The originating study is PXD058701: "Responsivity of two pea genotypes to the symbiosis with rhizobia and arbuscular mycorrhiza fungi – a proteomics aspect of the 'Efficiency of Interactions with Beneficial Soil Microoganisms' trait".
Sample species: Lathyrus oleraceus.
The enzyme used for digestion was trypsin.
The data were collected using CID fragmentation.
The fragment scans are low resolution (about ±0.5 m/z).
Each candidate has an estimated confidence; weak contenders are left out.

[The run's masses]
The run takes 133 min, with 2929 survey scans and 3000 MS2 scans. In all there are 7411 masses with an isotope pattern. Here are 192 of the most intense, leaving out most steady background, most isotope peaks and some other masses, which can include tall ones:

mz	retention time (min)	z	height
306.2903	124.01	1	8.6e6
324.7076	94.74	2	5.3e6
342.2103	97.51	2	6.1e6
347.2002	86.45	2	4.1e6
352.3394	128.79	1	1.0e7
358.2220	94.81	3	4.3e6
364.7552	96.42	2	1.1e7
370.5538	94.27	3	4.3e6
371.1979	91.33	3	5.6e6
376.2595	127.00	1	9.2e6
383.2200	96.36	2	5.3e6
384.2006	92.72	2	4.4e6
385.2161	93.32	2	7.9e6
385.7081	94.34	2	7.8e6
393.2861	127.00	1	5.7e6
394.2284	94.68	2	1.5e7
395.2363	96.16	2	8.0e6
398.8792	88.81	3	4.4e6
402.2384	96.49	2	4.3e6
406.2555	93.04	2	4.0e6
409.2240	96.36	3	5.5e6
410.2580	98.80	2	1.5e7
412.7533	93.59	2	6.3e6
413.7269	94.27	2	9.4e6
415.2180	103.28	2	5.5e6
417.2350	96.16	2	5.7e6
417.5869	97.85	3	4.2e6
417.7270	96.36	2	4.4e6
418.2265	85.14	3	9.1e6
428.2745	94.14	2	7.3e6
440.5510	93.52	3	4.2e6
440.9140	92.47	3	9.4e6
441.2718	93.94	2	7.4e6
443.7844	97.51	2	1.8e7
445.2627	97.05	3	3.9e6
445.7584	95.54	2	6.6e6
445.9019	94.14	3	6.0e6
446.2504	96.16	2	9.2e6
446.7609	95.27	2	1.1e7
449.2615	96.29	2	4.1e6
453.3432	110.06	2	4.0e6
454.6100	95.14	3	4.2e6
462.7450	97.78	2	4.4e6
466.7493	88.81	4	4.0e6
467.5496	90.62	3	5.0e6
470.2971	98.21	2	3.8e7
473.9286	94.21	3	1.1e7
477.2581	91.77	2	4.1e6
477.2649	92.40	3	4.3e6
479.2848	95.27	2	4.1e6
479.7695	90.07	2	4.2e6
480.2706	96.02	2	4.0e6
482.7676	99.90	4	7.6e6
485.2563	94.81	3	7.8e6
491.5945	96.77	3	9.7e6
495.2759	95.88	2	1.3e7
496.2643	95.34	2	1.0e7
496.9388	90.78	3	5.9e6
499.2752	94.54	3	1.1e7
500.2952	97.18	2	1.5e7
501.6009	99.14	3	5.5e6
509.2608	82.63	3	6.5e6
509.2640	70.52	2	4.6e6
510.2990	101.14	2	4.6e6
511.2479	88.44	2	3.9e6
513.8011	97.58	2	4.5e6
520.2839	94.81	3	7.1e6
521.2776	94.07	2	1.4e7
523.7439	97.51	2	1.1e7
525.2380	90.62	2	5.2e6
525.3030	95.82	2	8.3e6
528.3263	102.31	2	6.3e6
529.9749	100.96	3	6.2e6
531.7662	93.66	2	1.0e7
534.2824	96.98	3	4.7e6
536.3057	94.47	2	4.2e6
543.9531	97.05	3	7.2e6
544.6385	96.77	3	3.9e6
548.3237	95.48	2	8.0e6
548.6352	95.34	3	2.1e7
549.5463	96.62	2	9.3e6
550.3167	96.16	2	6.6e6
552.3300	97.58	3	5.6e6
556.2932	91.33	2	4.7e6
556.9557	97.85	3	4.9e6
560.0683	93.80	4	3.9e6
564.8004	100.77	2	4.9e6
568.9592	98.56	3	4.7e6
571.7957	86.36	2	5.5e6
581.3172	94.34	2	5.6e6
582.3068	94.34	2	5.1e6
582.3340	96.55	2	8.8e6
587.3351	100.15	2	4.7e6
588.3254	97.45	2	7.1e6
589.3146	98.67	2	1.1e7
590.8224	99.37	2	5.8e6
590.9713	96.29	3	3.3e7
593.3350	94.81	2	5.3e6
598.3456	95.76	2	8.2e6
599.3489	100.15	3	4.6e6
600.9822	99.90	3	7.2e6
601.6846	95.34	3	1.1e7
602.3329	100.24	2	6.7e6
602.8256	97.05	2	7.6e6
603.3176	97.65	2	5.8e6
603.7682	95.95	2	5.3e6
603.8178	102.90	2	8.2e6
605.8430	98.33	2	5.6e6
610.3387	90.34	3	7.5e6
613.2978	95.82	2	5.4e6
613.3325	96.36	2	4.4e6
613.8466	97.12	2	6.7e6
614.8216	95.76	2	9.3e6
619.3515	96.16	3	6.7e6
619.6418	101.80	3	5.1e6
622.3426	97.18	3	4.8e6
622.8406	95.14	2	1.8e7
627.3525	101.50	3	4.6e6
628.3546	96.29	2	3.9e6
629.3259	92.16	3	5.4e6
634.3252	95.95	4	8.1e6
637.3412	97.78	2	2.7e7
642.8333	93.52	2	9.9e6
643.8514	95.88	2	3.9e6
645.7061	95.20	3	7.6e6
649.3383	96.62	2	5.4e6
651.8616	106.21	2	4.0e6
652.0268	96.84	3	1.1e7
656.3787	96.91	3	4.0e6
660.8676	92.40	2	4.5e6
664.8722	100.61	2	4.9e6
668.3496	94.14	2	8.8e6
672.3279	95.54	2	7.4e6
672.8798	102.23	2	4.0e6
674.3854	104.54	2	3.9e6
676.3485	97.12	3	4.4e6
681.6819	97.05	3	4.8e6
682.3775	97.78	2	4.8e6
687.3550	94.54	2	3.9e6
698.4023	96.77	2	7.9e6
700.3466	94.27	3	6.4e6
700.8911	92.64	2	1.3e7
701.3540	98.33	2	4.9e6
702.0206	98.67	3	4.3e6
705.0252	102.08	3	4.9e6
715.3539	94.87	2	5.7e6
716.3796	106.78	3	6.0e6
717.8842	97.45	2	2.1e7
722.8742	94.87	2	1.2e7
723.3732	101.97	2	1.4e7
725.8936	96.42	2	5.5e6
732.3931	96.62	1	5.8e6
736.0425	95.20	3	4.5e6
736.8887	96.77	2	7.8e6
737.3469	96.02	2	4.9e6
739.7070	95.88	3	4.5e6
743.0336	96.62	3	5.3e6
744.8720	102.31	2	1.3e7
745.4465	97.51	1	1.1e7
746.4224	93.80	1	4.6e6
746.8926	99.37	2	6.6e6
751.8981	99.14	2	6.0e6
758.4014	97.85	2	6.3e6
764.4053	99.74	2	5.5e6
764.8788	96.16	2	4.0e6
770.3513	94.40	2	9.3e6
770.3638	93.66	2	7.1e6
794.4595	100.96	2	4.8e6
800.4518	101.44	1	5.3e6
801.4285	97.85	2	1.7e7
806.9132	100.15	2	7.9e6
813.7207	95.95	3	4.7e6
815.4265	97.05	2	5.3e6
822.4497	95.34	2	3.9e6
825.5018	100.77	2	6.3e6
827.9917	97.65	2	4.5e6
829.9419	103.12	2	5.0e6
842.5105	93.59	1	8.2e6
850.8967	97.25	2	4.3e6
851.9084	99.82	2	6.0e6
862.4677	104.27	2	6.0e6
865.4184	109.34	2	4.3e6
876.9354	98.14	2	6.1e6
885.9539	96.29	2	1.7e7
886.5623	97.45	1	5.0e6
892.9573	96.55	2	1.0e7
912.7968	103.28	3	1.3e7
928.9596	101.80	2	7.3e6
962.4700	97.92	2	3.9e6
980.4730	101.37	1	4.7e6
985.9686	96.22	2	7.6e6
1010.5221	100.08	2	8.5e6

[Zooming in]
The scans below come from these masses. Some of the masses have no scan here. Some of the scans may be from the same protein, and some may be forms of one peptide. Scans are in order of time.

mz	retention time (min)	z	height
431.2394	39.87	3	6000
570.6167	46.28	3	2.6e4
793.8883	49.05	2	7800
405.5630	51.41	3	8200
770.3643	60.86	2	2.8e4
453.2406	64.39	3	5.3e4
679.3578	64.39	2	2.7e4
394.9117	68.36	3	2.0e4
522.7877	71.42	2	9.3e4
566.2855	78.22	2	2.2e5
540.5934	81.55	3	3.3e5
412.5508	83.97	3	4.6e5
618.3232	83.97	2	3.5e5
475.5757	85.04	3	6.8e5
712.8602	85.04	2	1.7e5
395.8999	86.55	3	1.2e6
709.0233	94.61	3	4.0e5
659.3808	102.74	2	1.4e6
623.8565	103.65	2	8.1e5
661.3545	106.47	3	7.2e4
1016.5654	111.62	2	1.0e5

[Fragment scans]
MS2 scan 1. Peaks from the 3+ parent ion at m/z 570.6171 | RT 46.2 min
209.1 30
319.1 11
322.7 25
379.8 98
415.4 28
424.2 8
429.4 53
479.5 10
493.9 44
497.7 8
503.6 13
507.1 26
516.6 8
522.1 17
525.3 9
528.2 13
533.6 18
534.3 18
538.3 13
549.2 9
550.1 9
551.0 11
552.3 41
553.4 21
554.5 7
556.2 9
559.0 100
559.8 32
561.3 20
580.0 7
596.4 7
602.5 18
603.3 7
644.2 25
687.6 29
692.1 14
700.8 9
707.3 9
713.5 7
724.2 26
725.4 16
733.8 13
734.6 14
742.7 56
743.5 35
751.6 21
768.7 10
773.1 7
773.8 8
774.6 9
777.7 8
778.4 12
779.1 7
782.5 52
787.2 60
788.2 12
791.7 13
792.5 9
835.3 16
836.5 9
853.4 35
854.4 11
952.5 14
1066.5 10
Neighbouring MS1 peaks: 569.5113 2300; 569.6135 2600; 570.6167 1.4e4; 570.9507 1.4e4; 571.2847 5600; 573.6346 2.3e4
Match: HAQGIHNVEGDKNYK
Confidence: 99%
Assigned peaks: {"424.2": "y3+", "552.3": "y4+", "724.2": "y6+", "853.4": "y7+", "952.5": "y8+", "1066.5": "y9+", "533.6": "y9++", "602.5": "y10++", "687.6": "y12++", "751.6": "y13++", "787.2": "y14++", "209.1": "b2+", "507.1": "b5+", "644.2": "b6+", "322.7": "b6++", "379.8": "b7++", "429.4": "b8++", "493.9": "b9++", "580.0": "b11++", "700.8": "b13++", "782.5": "b14++", "707.3": "y6-NH3+", "777.7": "y14-H2O++", "319.1": "b3-H2O+", "522.1": "b10++ or b14+++", "725.4": "y6+ isotope", "854.4": "y7+ isotope"}

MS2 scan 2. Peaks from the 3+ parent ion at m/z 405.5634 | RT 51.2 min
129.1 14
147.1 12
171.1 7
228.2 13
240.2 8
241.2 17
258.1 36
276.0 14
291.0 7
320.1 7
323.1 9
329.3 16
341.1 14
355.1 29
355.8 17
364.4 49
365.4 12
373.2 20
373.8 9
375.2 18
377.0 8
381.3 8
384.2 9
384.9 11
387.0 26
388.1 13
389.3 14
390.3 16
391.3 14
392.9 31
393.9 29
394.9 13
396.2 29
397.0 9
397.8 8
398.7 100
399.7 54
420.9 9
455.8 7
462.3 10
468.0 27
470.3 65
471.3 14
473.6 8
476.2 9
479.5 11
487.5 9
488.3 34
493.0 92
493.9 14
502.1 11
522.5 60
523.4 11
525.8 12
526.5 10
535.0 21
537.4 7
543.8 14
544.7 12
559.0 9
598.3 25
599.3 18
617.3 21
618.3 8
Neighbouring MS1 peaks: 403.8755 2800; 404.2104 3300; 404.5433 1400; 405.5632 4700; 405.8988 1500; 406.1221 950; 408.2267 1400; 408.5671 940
Match: TRPDKELVEK
Confidence: 99%
Assigned peaks: {"147.1": "y1+", "375.2": "y3+", "488.3": "y4+", "617.3": "y5+", "373.2": "y6++", "479.5": "y8++", "320.1": "y8+++", "258.1": "b2+", "598.3": "b5+", "364.4": "b6++", "420.9": "b7++", "535.0": "b9++", "129.1": "y1-H2O+", "240.2": "b2-H2O+", "241.2": "b2-NH3+", "355.1": "b3+ or b6-H2O++", "470.3": "b4+ or b8++", "618.3": "y5+ isotope"}

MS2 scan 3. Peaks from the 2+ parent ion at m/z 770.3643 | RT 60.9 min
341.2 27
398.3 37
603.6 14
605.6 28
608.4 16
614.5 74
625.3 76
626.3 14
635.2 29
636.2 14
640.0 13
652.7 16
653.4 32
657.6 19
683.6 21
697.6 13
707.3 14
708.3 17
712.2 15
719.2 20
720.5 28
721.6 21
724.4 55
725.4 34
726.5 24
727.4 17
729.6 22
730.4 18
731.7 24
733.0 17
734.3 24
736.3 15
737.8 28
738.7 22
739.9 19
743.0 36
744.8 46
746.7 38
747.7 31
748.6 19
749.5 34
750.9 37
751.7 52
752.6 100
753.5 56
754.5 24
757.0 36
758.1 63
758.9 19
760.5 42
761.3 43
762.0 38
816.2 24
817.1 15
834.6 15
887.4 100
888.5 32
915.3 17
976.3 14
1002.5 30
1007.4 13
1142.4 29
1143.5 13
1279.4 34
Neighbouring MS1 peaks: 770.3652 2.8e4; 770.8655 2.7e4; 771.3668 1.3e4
Match: no confident match

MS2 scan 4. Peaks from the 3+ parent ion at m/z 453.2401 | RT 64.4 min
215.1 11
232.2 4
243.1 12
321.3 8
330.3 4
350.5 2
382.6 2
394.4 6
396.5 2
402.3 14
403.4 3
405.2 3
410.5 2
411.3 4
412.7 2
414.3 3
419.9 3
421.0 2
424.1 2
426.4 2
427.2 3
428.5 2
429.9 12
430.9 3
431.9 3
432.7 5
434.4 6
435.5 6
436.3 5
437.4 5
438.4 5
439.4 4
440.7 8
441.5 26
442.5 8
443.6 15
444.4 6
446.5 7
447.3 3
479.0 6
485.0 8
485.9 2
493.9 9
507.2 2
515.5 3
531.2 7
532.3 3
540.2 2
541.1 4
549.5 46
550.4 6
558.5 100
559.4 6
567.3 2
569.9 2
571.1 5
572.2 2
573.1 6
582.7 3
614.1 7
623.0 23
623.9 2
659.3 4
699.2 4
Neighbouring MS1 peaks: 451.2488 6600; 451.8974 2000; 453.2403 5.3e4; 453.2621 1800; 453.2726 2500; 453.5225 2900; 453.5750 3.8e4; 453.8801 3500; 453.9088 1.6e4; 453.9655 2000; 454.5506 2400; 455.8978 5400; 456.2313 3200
Match: LEEQAKQEGLGR
Confidence: 99%
Assigned peaks: {"232.2": "y2+", "402.3": "y4+", "531.2": "y5+", "659.3": "y6+", "429.9": "y8++", "493.9": "y9++", "558.5": "y10++", "623.0": "y11++", "243.1": "b2+", "549.5": "y10-H2O++", "215.1": "a2+ or y2-NH3+", "403.4": "y4+ isotope", "532.3": "y5+ isotope"}

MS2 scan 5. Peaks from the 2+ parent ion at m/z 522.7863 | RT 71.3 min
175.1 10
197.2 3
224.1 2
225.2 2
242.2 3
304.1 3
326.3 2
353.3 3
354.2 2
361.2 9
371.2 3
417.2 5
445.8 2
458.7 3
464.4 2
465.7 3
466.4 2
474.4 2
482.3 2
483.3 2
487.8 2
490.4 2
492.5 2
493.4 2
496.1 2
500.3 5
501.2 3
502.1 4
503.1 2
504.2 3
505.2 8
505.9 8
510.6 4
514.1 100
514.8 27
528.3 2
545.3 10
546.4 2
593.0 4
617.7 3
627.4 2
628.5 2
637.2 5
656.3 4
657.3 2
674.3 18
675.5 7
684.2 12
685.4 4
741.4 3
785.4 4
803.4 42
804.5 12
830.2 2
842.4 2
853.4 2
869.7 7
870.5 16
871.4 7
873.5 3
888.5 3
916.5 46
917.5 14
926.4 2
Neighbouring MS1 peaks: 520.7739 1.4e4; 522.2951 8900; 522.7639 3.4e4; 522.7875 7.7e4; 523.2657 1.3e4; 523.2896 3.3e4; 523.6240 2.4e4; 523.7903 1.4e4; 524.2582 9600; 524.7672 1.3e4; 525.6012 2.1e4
Match: KLEEQLER
Confidence: 99%
Assigned peaks: {"175.1": "y1+", "304.1": "y2+", "417.2": "y3+", "545.3": "y4+", "674.3": "y5+", "803.4": "y6+", "916.5": "y7+", "458.7": "y7++", "242.2": "b2+", "371.2": "b3+", "500.3": "b4+", "741.4": "b6+", "870.5": "b7+", "656.3": "y5-H2O+", "785.4": "y6-H2O+", "225.2": "b2-NH3+", "353.3": "b3-H2O+", "482.3": "b4-H2O+", "853.4": "b7-NH3+", "514.1": "prec-H2O++", "546.4": "y4+ isotope", "675.5": "y5+ isotope", "804.5": "y6+ isotope", "871.4": "b7+ isotope", "917.5": "y7+ isotope"}

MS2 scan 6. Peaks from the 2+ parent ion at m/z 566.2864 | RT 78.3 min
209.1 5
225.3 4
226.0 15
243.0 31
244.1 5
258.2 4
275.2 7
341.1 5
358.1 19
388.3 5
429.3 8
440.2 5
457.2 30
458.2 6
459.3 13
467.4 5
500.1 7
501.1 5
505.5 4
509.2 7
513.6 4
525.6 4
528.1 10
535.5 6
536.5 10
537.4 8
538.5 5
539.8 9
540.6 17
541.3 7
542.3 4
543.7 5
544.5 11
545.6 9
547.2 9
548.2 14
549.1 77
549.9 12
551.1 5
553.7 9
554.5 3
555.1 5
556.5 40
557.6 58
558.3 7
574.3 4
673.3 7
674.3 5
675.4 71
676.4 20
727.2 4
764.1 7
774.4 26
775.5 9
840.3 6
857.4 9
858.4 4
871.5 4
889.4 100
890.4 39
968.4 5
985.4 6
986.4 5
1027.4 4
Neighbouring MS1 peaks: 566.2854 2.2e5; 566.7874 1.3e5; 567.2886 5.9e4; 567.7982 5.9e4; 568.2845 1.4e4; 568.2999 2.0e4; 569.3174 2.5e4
Match: NQDVTDAIQK
Confidence: 99%
Assigned peaks: {"275.2": "y2+", "388.3": "y3+", "459.3": "y4+", "574.3": "y5+", "675.4": "y6+", "774.4": "y7+", "889.4": "y8+", "509.2": "y9++", "243.0": "b2+", "358.1": "b3+", "457.2": "b4+", "558.3": "b5+", "673.3": "b6+", "857.4": "b8+", "985.4": "b9+", "871.5": "y8-H2O+", "226.0": "b2-NH3+", "341.1": "b3-NH3+", "440.2": "b4-NH3+", "541.3": "b5-NH3+", "727.2": "b7-NH3+", "840.3": "b8-NH3+", "968.4": "b9-NH3+", "429.3": "a4+", "557.6": "prec-H2O++", "458.2": "b4+ isotope", "676.4": "y6+ isotope", "775.5": "y7+ isotope", "858.4": "b8+ isotope", "890.4": "y8+ isotope"}

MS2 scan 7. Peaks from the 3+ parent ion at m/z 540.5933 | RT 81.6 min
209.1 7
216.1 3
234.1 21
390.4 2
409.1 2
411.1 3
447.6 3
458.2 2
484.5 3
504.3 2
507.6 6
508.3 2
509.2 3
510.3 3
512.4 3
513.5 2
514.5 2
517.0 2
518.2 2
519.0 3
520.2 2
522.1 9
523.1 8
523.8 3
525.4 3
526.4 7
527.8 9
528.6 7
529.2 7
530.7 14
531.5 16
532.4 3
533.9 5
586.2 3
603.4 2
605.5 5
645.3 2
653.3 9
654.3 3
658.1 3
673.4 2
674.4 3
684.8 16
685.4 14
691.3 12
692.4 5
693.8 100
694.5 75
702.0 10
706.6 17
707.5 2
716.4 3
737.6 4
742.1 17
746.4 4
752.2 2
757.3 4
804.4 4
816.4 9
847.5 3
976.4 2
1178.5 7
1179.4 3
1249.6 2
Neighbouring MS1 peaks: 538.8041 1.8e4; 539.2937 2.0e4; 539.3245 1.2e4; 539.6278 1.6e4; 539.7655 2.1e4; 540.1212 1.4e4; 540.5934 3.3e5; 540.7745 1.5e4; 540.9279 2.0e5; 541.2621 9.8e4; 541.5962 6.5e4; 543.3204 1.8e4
Match: HASDEIYLGERDSK
Confidence: 99%
Assigned peaks: {"234.1": "y2+", "691.3": "y6+", "804.4": "y7+", "605.5": "y10++", "706.6": "y12++", "742.1": "y13++", "209.1": "b2+", "411.1": "b4+", "653.3": "b6+", "816.4": "b7+", "693.8": "b12++", "737.6": "b13++", "673.4": "y6-H2O+", "684.8": "b12-H2O++", "654.3": "b6+ isotope", "692.4": "y6+ isotope"}

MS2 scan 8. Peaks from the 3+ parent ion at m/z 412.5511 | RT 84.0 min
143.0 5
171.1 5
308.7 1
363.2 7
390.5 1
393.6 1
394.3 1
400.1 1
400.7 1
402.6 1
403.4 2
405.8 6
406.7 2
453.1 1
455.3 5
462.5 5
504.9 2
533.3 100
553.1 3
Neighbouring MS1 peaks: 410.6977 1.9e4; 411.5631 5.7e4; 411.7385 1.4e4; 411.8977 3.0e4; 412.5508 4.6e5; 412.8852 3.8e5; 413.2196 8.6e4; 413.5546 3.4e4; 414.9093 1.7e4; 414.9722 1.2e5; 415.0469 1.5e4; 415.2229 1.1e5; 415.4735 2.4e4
Match: GLGVEAYGADRK
Confidence: 90%
Assigned peaks: {"455.3": "y8++", "504.9": "y9++", "533.3": "y10++", "171.1": "b2+", "143.0": "a2+"}

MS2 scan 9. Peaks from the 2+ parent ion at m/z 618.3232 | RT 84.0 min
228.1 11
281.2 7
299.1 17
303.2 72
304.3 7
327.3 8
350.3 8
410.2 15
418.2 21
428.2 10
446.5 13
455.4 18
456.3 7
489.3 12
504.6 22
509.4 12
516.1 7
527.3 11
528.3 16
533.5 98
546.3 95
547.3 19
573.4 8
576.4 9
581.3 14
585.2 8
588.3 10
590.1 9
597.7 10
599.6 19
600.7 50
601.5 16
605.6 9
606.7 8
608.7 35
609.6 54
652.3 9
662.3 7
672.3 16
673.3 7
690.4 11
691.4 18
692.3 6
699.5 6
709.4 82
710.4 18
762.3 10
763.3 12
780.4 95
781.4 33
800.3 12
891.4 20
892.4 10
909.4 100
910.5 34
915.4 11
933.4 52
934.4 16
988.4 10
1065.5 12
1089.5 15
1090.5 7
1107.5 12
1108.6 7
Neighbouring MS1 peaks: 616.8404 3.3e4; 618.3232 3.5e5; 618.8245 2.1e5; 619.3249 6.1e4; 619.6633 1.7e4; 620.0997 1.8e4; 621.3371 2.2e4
Match: GLGVEAYGADRK
Confidence: 99%
Assigned peaks: {"303.2": "y2+", "418.2": "y3+", "489.3": "y4+", "546.3": "y5+", "709.4": "y6+", "780.4": "y7+", "909.4": "y8+", "455.4": "y8++", "1065.5": "y10+", "533.5": "y10++", "228.1": "b3+", "327.3": "b4+", "527.3": "b6+", "690.4": "b7+", "933.4": "b10+", "1089.5": "b11+", "528.3": "y5-H2O+", "691.4": "y6-H2O+", "762.3": "y7-H2O+", "763.3": "y7-NH3+", "891.4": "y8-H2O+", "672.3": "b7-H2O+", "800.3": "b9-H2O+", "915.4": "b10-H2O+", "299.1": "a4+", "428.2": "a5+", "662.3": "a7+", "609.6": "prec-H2O++", "547.3": "y5+ isotope", "710.4": "y6+ isotope", "781.4": "y7+ isotope", "910.5": "y8+ isotope", "934.4": "b10+ isotope", "1090.5": "b11+ isotope"}

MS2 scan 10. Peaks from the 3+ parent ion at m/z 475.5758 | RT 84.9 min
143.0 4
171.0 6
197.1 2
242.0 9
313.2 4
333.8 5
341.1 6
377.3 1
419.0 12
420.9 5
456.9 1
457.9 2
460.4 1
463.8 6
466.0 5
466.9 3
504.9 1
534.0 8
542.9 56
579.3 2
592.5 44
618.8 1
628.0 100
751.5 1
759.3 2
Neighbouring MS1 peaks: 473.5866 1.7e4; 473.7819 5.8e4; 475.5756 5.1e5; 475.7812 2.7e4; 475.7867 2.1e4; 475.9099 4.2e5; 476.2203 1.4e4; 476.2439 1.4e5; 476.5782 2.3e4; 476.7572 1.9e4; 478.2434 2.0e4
Match: GLAVEDSSSPHGLR
Confidence: 99%
Assigned peaks: {"579.3": "y5+", "333.8": "y6++", "420.9": "y8++", "542.9": "y10++", "592.5": "y11++", "628.0": "y12++", "419.0": "y12+++", "171.0": "b2+", "341.1": "b4+", "759.3": "b8+", "534.0": "y10-H2O++", "143.0": "a2+", "242.0": "b3+ or y4++"}

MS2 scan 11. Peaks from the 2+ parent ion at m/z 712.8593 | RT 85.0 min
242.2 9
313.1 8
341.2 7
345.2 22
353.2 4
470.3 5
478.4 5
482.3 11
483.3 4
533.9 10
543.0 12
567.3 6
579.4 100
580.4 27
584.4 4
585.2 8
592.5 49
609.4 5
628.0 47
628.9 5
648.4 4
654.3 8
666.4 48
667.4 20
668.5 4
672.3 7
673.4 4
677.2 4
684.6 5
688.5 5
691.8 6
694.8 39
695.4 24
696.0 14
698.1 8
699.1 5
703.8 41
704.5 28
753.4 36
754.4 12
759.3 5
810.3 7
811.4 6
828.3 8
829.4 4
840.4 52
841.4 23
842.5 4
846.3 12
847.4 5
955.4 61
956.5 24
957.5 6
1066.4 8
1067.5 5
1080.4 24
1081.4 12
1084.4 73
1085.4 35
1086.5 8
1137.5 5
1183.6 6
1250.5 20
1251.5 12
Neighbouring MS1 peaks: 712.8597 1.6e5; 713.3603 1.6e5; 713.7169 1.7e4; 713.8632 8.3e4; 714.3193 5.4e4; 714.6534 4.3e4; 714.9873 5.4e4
The same neutral mass as scan 10, at another charge and at about the same time. The peaks in common include that scan's b4+, b8+, y5+, y10++, y11++ and y12++.
Match: GLAVEDSSSPHGLR
Confidence: 99%
Assigned peaks: {"345.2": "y3+", "482.3": "y4+", "579.4": "y5+", "666.4": "y6+", "753.4": "y7+", "840.4": "y8+", "955.4": "y9+", "478.4": "y9++", "1084.4": "y10+", "543.0": "y10++", "1183.6": "y11+", "592.5": "y11++", "628.0": "y12++", "684.6": "y13++", "242.2": "b3+", "341.2": "b4+", "470.3": "b5+", "585.2": "b6+", "672.3": "b7+", "759.3": "b8+", "846.3": "b9+", "1080.4": "b11+", "1137.5": "b12+", "1250.5": "b13+", "648.4": "y6-H2O+", "1066.4": "y10-H2O+", "533.9": "y10-H2O++", "567.3": "b6-H2O+", "654.3": "b7-H2O+", "828.3": "b9-H2O+", "313.1": "a4+", "703.8": "prec-H2O++", "483.3": "y4+ isotope", "580.4": "y5+ isotope", "667.4": "y6+ isotope", "754.4": "y7+ isotope", "841.4": "y8+ isotope", "847.4": "b9+ isotope", "956.5": "y9+ isotope", "1081.4": "b11+ isotope", "1085.4": "y10+ isotope", "1251.5": "b13+ isotope"}

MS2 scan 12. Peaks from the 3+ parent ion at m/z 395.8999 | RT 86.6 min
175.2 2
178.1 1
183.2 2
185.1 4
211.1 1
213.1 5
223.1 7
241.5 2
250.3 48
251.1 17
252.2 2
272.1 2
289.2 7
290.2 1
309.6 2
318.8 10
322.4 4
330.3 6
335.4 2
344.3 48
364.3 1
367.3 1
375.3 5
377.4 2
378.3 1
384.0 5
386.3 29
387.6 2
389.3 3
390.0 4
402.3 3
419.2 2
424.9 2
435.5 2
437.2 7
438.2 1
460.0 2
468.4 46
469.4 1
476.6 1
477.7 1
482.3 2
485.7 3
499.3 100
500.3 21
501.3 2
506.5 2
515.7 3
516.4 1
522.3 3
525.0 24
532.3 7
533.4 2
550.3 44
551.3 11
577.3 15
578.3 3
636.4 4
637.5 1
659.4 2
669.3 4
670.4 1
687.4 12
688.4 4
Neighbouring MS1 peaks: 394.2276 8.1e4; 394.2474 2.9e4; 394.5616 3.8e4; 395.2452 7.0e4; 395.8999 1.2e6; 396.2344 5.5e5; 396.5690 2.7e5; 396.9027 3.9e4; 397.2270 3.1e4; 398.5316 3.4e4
Match: HLSVLHPINR
Confidence: 99%
Assigned peaks: {"175.2": "y1+", "289.2": "y2+", "402.3": "y3+", "499.3": "y4+", "250.3": "y4++", "636.4": "y5+", "318.8": "y5++", "375.3": "y6++", "468.4": "y8++", "525.0": "y9++", "437.2": "b4+", "550.3": "b5+", "687.4": "b6+", "344.3": "b6++", "506.5": "b9++", "482.3": "y4-NH3+", "419.2": "b4-H2O+", "223.1": "a2+", "438.2": "b4+ isotope", "500.3": "y4+ isotope", "551.3": "b5+ isotope", "637.5": "y5+ isotope", "688.4": "b6+ isotope"}

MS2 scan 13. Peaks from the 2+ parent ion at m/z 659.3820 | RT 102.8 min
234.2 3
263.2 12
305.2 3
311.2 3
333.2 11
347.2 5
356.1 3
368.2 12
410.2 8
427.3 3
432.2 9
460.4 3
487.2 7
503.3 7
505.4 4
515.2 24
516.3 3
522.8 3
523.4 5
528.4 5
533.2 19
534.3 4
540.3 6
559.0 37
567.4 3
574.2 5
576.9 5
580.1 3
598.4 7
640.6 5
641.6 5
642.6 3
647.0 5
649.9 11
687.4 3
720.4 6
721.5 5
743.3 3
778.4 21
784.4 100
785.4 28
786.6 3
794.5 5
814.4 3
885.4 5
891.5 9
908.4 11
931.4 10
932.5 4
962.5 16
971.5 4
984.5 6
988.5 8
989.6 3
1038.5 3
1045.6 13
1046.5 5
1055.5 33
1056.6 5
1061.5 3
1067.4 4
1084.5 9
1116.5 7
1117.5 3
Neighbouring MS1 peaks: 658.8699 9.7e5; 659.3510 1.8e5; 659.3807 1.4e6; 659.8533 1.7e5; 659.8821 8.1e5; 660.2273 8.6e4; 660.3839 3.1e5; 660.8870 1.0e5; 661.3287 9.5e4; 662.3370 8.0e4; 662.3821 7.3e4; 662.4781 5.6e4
Match: ANAVALGNFLISK
Confidence: 99%
Assigned peaks: {"234.2": "y2+", "347.2": "y3+", "460.4": "y4+", "778.4": "y7+", "891.5": "y8+", "962.5": "y9+", "1061.5": "y10+", "356.1": "b4+", "427.3": "b5+", "540.3": "b6+", "971.5": "b10+", "1084.5": "b11+", "410.2": "b5-NH3+", "1067.4": "b11-NH3+"}

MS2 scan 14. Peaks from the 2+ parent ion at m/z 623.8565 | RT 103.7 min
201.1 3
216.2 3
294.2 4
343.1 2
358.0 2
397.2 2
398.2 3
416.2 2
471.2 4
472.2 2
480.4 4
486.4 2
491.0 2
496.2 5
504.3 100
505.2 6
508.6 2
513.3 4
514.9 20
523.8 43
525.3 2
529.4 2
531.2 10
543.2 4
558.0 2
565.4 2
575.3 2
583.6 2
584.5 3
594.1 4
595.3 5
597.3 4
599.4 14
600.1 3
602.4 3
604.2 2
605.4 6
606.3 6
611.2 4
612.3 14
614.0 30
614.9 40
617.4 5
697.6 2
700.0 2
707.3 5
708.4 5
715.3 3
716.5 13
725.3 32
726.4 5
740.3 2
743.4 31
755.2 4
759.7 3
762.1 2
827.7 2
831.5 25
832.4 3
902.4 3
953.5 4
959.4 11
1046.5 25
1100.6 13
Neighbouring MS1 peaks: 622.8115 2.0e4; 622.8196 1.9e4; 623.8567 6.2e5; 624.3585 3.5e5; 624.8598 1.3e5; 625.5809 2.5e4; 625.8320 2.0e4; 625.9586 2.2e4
Match: SLSQDVIPLFK
Confidence: 99%
Assigned peaks: {"294.2": "y2+", "504.3": "y4+", "617.4": "y5+", "716.5": "y6+", "831.5": "y7+", "959.4": "y8+", "480.4": "y8++", "1046.5": "y9+", "523.8": "y9++", "201.1": "b2+", "416.2": "b4+", "531.2": "b5+", "743.4": "b7+", "953.5": "b9+", "1100.6": "b10+", "599.4": "y5-H2O+", "514.9": "y9-H2O++", "398.2": "b4-H2O+", "513.3": "b5-H2O+", "612.3": "b6-H2O+", "725.3": "b7-H2O+", "602.4": "a6+", "614.9": "prec-H2O++", "505.2": "y4+ isotope", "832.4": "y7+ isotope"}

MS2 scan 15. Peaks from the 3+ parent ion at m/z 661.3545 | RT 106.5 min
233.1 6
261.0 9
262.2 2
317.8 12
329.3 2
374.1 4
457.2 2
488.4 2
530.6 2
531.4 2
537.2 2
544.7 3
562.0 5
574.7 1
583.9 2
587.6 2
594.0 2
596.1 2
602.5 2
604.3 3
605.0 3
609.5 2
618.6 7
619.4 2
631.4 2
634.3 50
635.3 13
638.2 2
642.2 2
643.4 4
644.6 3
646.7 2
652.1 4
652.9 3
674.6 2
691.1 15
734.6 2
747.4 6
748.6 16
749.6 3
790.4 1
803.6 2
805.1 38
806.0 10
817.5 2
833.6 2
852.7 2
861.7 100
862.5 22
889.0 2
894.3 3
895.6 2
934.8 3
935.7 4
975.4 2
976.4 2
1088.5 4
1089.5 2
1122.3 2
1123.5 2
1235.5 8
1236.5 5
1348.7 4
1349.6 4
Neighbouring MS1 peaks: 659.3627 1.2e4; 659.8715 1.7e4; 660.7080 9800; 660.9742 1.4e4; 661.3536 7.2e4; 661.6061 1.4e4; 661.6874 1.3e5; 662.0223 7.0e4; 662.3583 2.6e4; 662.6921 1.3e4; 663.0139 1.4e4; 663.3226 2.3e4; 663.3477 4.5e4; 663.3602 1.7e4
Match: LFILDYHDAFIPYLNK
Confidence: 99%
Assigned peaks: {"537.2": "y4+", "634.3": "y5+", "317.8": "y5++", "747.4": "y6+", "894.3": "y7+", "691.1": "y11++", "748.6": "y12++", "934.8": "y15++", "1088.5": "b9+", "544.7": "b9++", "1235.5": "b10+", "1348.7": "b11+", "233.1": "a2+", "261.0": "y2+ or b2+", "805.1": "y13++ or b13++", "861.7": "y14++ or b14++", "635.3": "y5+ isotope", "1089.5": "b9+ isotope", "1236.5": "b10+ isotope", "1349.6": "b11+ isotope"}

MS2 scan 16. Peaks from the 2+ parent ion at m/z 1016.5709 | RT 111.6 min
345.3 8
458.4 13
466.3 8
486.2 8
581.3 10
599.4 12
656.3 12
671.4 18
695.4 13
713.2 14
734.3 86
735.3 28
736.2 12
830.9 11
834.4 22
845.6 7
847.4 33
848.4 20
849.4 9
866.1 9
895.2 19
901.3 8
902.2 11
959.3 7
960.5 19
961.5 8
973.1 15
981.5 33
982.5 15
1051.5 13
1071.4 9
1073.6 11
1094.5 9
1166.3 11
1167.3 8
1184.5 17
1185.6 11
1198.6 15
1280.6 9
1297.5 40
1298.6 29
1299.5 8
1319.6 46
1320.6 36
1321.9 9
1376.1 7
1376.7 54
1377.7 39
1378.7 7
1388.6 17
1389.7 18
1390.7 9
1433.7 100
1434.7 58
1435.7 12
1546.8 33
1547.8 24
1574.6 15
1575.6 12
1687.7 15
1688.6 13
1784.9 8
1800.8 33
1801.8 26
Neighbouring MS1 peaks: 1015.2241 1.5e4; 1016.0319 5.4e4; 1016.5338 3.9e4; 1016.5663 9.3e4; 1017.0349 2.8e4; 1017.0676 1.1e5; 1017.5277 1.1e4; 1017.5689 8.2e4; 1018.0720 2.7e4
Match: DSVAILGGPQLFYNVLLGR
Confidence: 90%
Assigned peaks: {"458.4": "y4+", "671.4": "y6+", "834.4": "y7+", "981.5": "y8+", "1094.5": "y9+", "1319.6": "y11+", "1376.7": "y12+", "1433.7": "y13+", "1546.8": "y14+", "830.9": "y15++", "866.1": "y16++", "959.3": "y18++", "486.2": "b5+", "599.4": "b6+", "656.3": "b7+", "713.2": "b8+", "1051.5": "b11+", "1198.6": "b12+", "1687.7": "b16+", "1800.8": "b17+", "581.3": "b6-H2O+", "695.4": "b8-H2O+", "982.5": "y8+ isotope", "1320.6": "y11+ isotope", "1377.7": "y12+ isotope", "1434.7": "y13+ isotope", "1547.8": "y14+ isotope", "1688.6": "b16+ isotope", "1801.8": "b17+ isotope"}

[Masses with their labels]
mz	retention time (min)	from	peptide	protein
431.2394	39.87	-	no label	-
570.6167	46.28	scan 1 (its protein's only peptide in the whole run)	HAQGIHNVEGDKNYK	Phosphoglycerate mutase-like protein 1 (A0A9D4ZXL6) (rests on one peptide)
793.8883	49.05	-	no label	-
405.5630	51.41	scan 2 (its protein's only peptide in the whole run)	TRPDKELVEK	Protein TIC110, chloroplastic (A0A9D5B4A8) (rests on one peptide)
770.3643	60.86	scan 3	no label	-
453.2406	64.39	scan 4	LEEQAKQEGLGR	Ribonuclease (A0A9D4WM19)
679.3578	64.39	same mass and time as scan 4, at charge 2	LEEQAKQEGLGR	Ribonuclease (A0A9D4WM19)
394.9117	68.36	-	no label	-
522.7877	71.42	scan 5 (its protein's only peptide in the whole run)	KLEEQLER	Remorin (A0A9D4WFA4) (rests on one peptide)
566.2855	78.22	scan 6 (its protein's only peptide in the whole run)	NQDVTDAIQK	ERBB-3 BINDING PROTEIN 1 (A0A9D4X406) (rests on one peptide)
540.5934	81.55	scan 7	HASDEIYLGERDSK	Lipoxygenase (A0A9D4YFD1)
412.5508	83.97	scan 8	GLGVEAYGADRK	Pyruvate dehydrogenase E1 component subunit alpha (A0A9D5AV12)
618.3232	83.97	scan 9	GLGVEAYGADRK	Pyruvate dehydrogenase E1 component subunit alpha (A0A9D5AV12)
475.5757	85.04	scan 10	GLAVEDSSSPHGLR	Lipoxygenase (A0A9D4YFD1)
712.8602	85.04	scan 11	GLAVEDSSSPHGLR	Lipoxygenase (A0A9D4YFD1)
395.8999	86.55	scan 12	HLSVLHPINR	Lipoxygenase (A0A9D4YFD1)
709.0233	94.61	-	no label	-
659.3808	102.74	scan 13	ANAVALGNFLISK	Serine hydroxymethyltransferase (A0A9D4WP21)
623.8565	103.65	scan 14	SLSQDVIPLFK	Lipoxygenase (A0A9D4YFD1)
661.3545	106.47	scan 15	LFILDYHDAFIPYLNK	Lipoxygenase (A0A9D4YFD1)
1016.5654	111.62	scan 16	DSVAILGGPQLFYNVLLGR	Peroxidase (A0A9D4Y8U0)

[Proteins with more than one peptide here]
- Scans 7, 10, 11, 12, 14 and 15: 5 peptides of Lipoxygenase (KIW84_024347, A0A9D4YFD1). These scans cover residues 289-299, 435-450, 546-555, 618-631 and 786-799 of its 867 residues.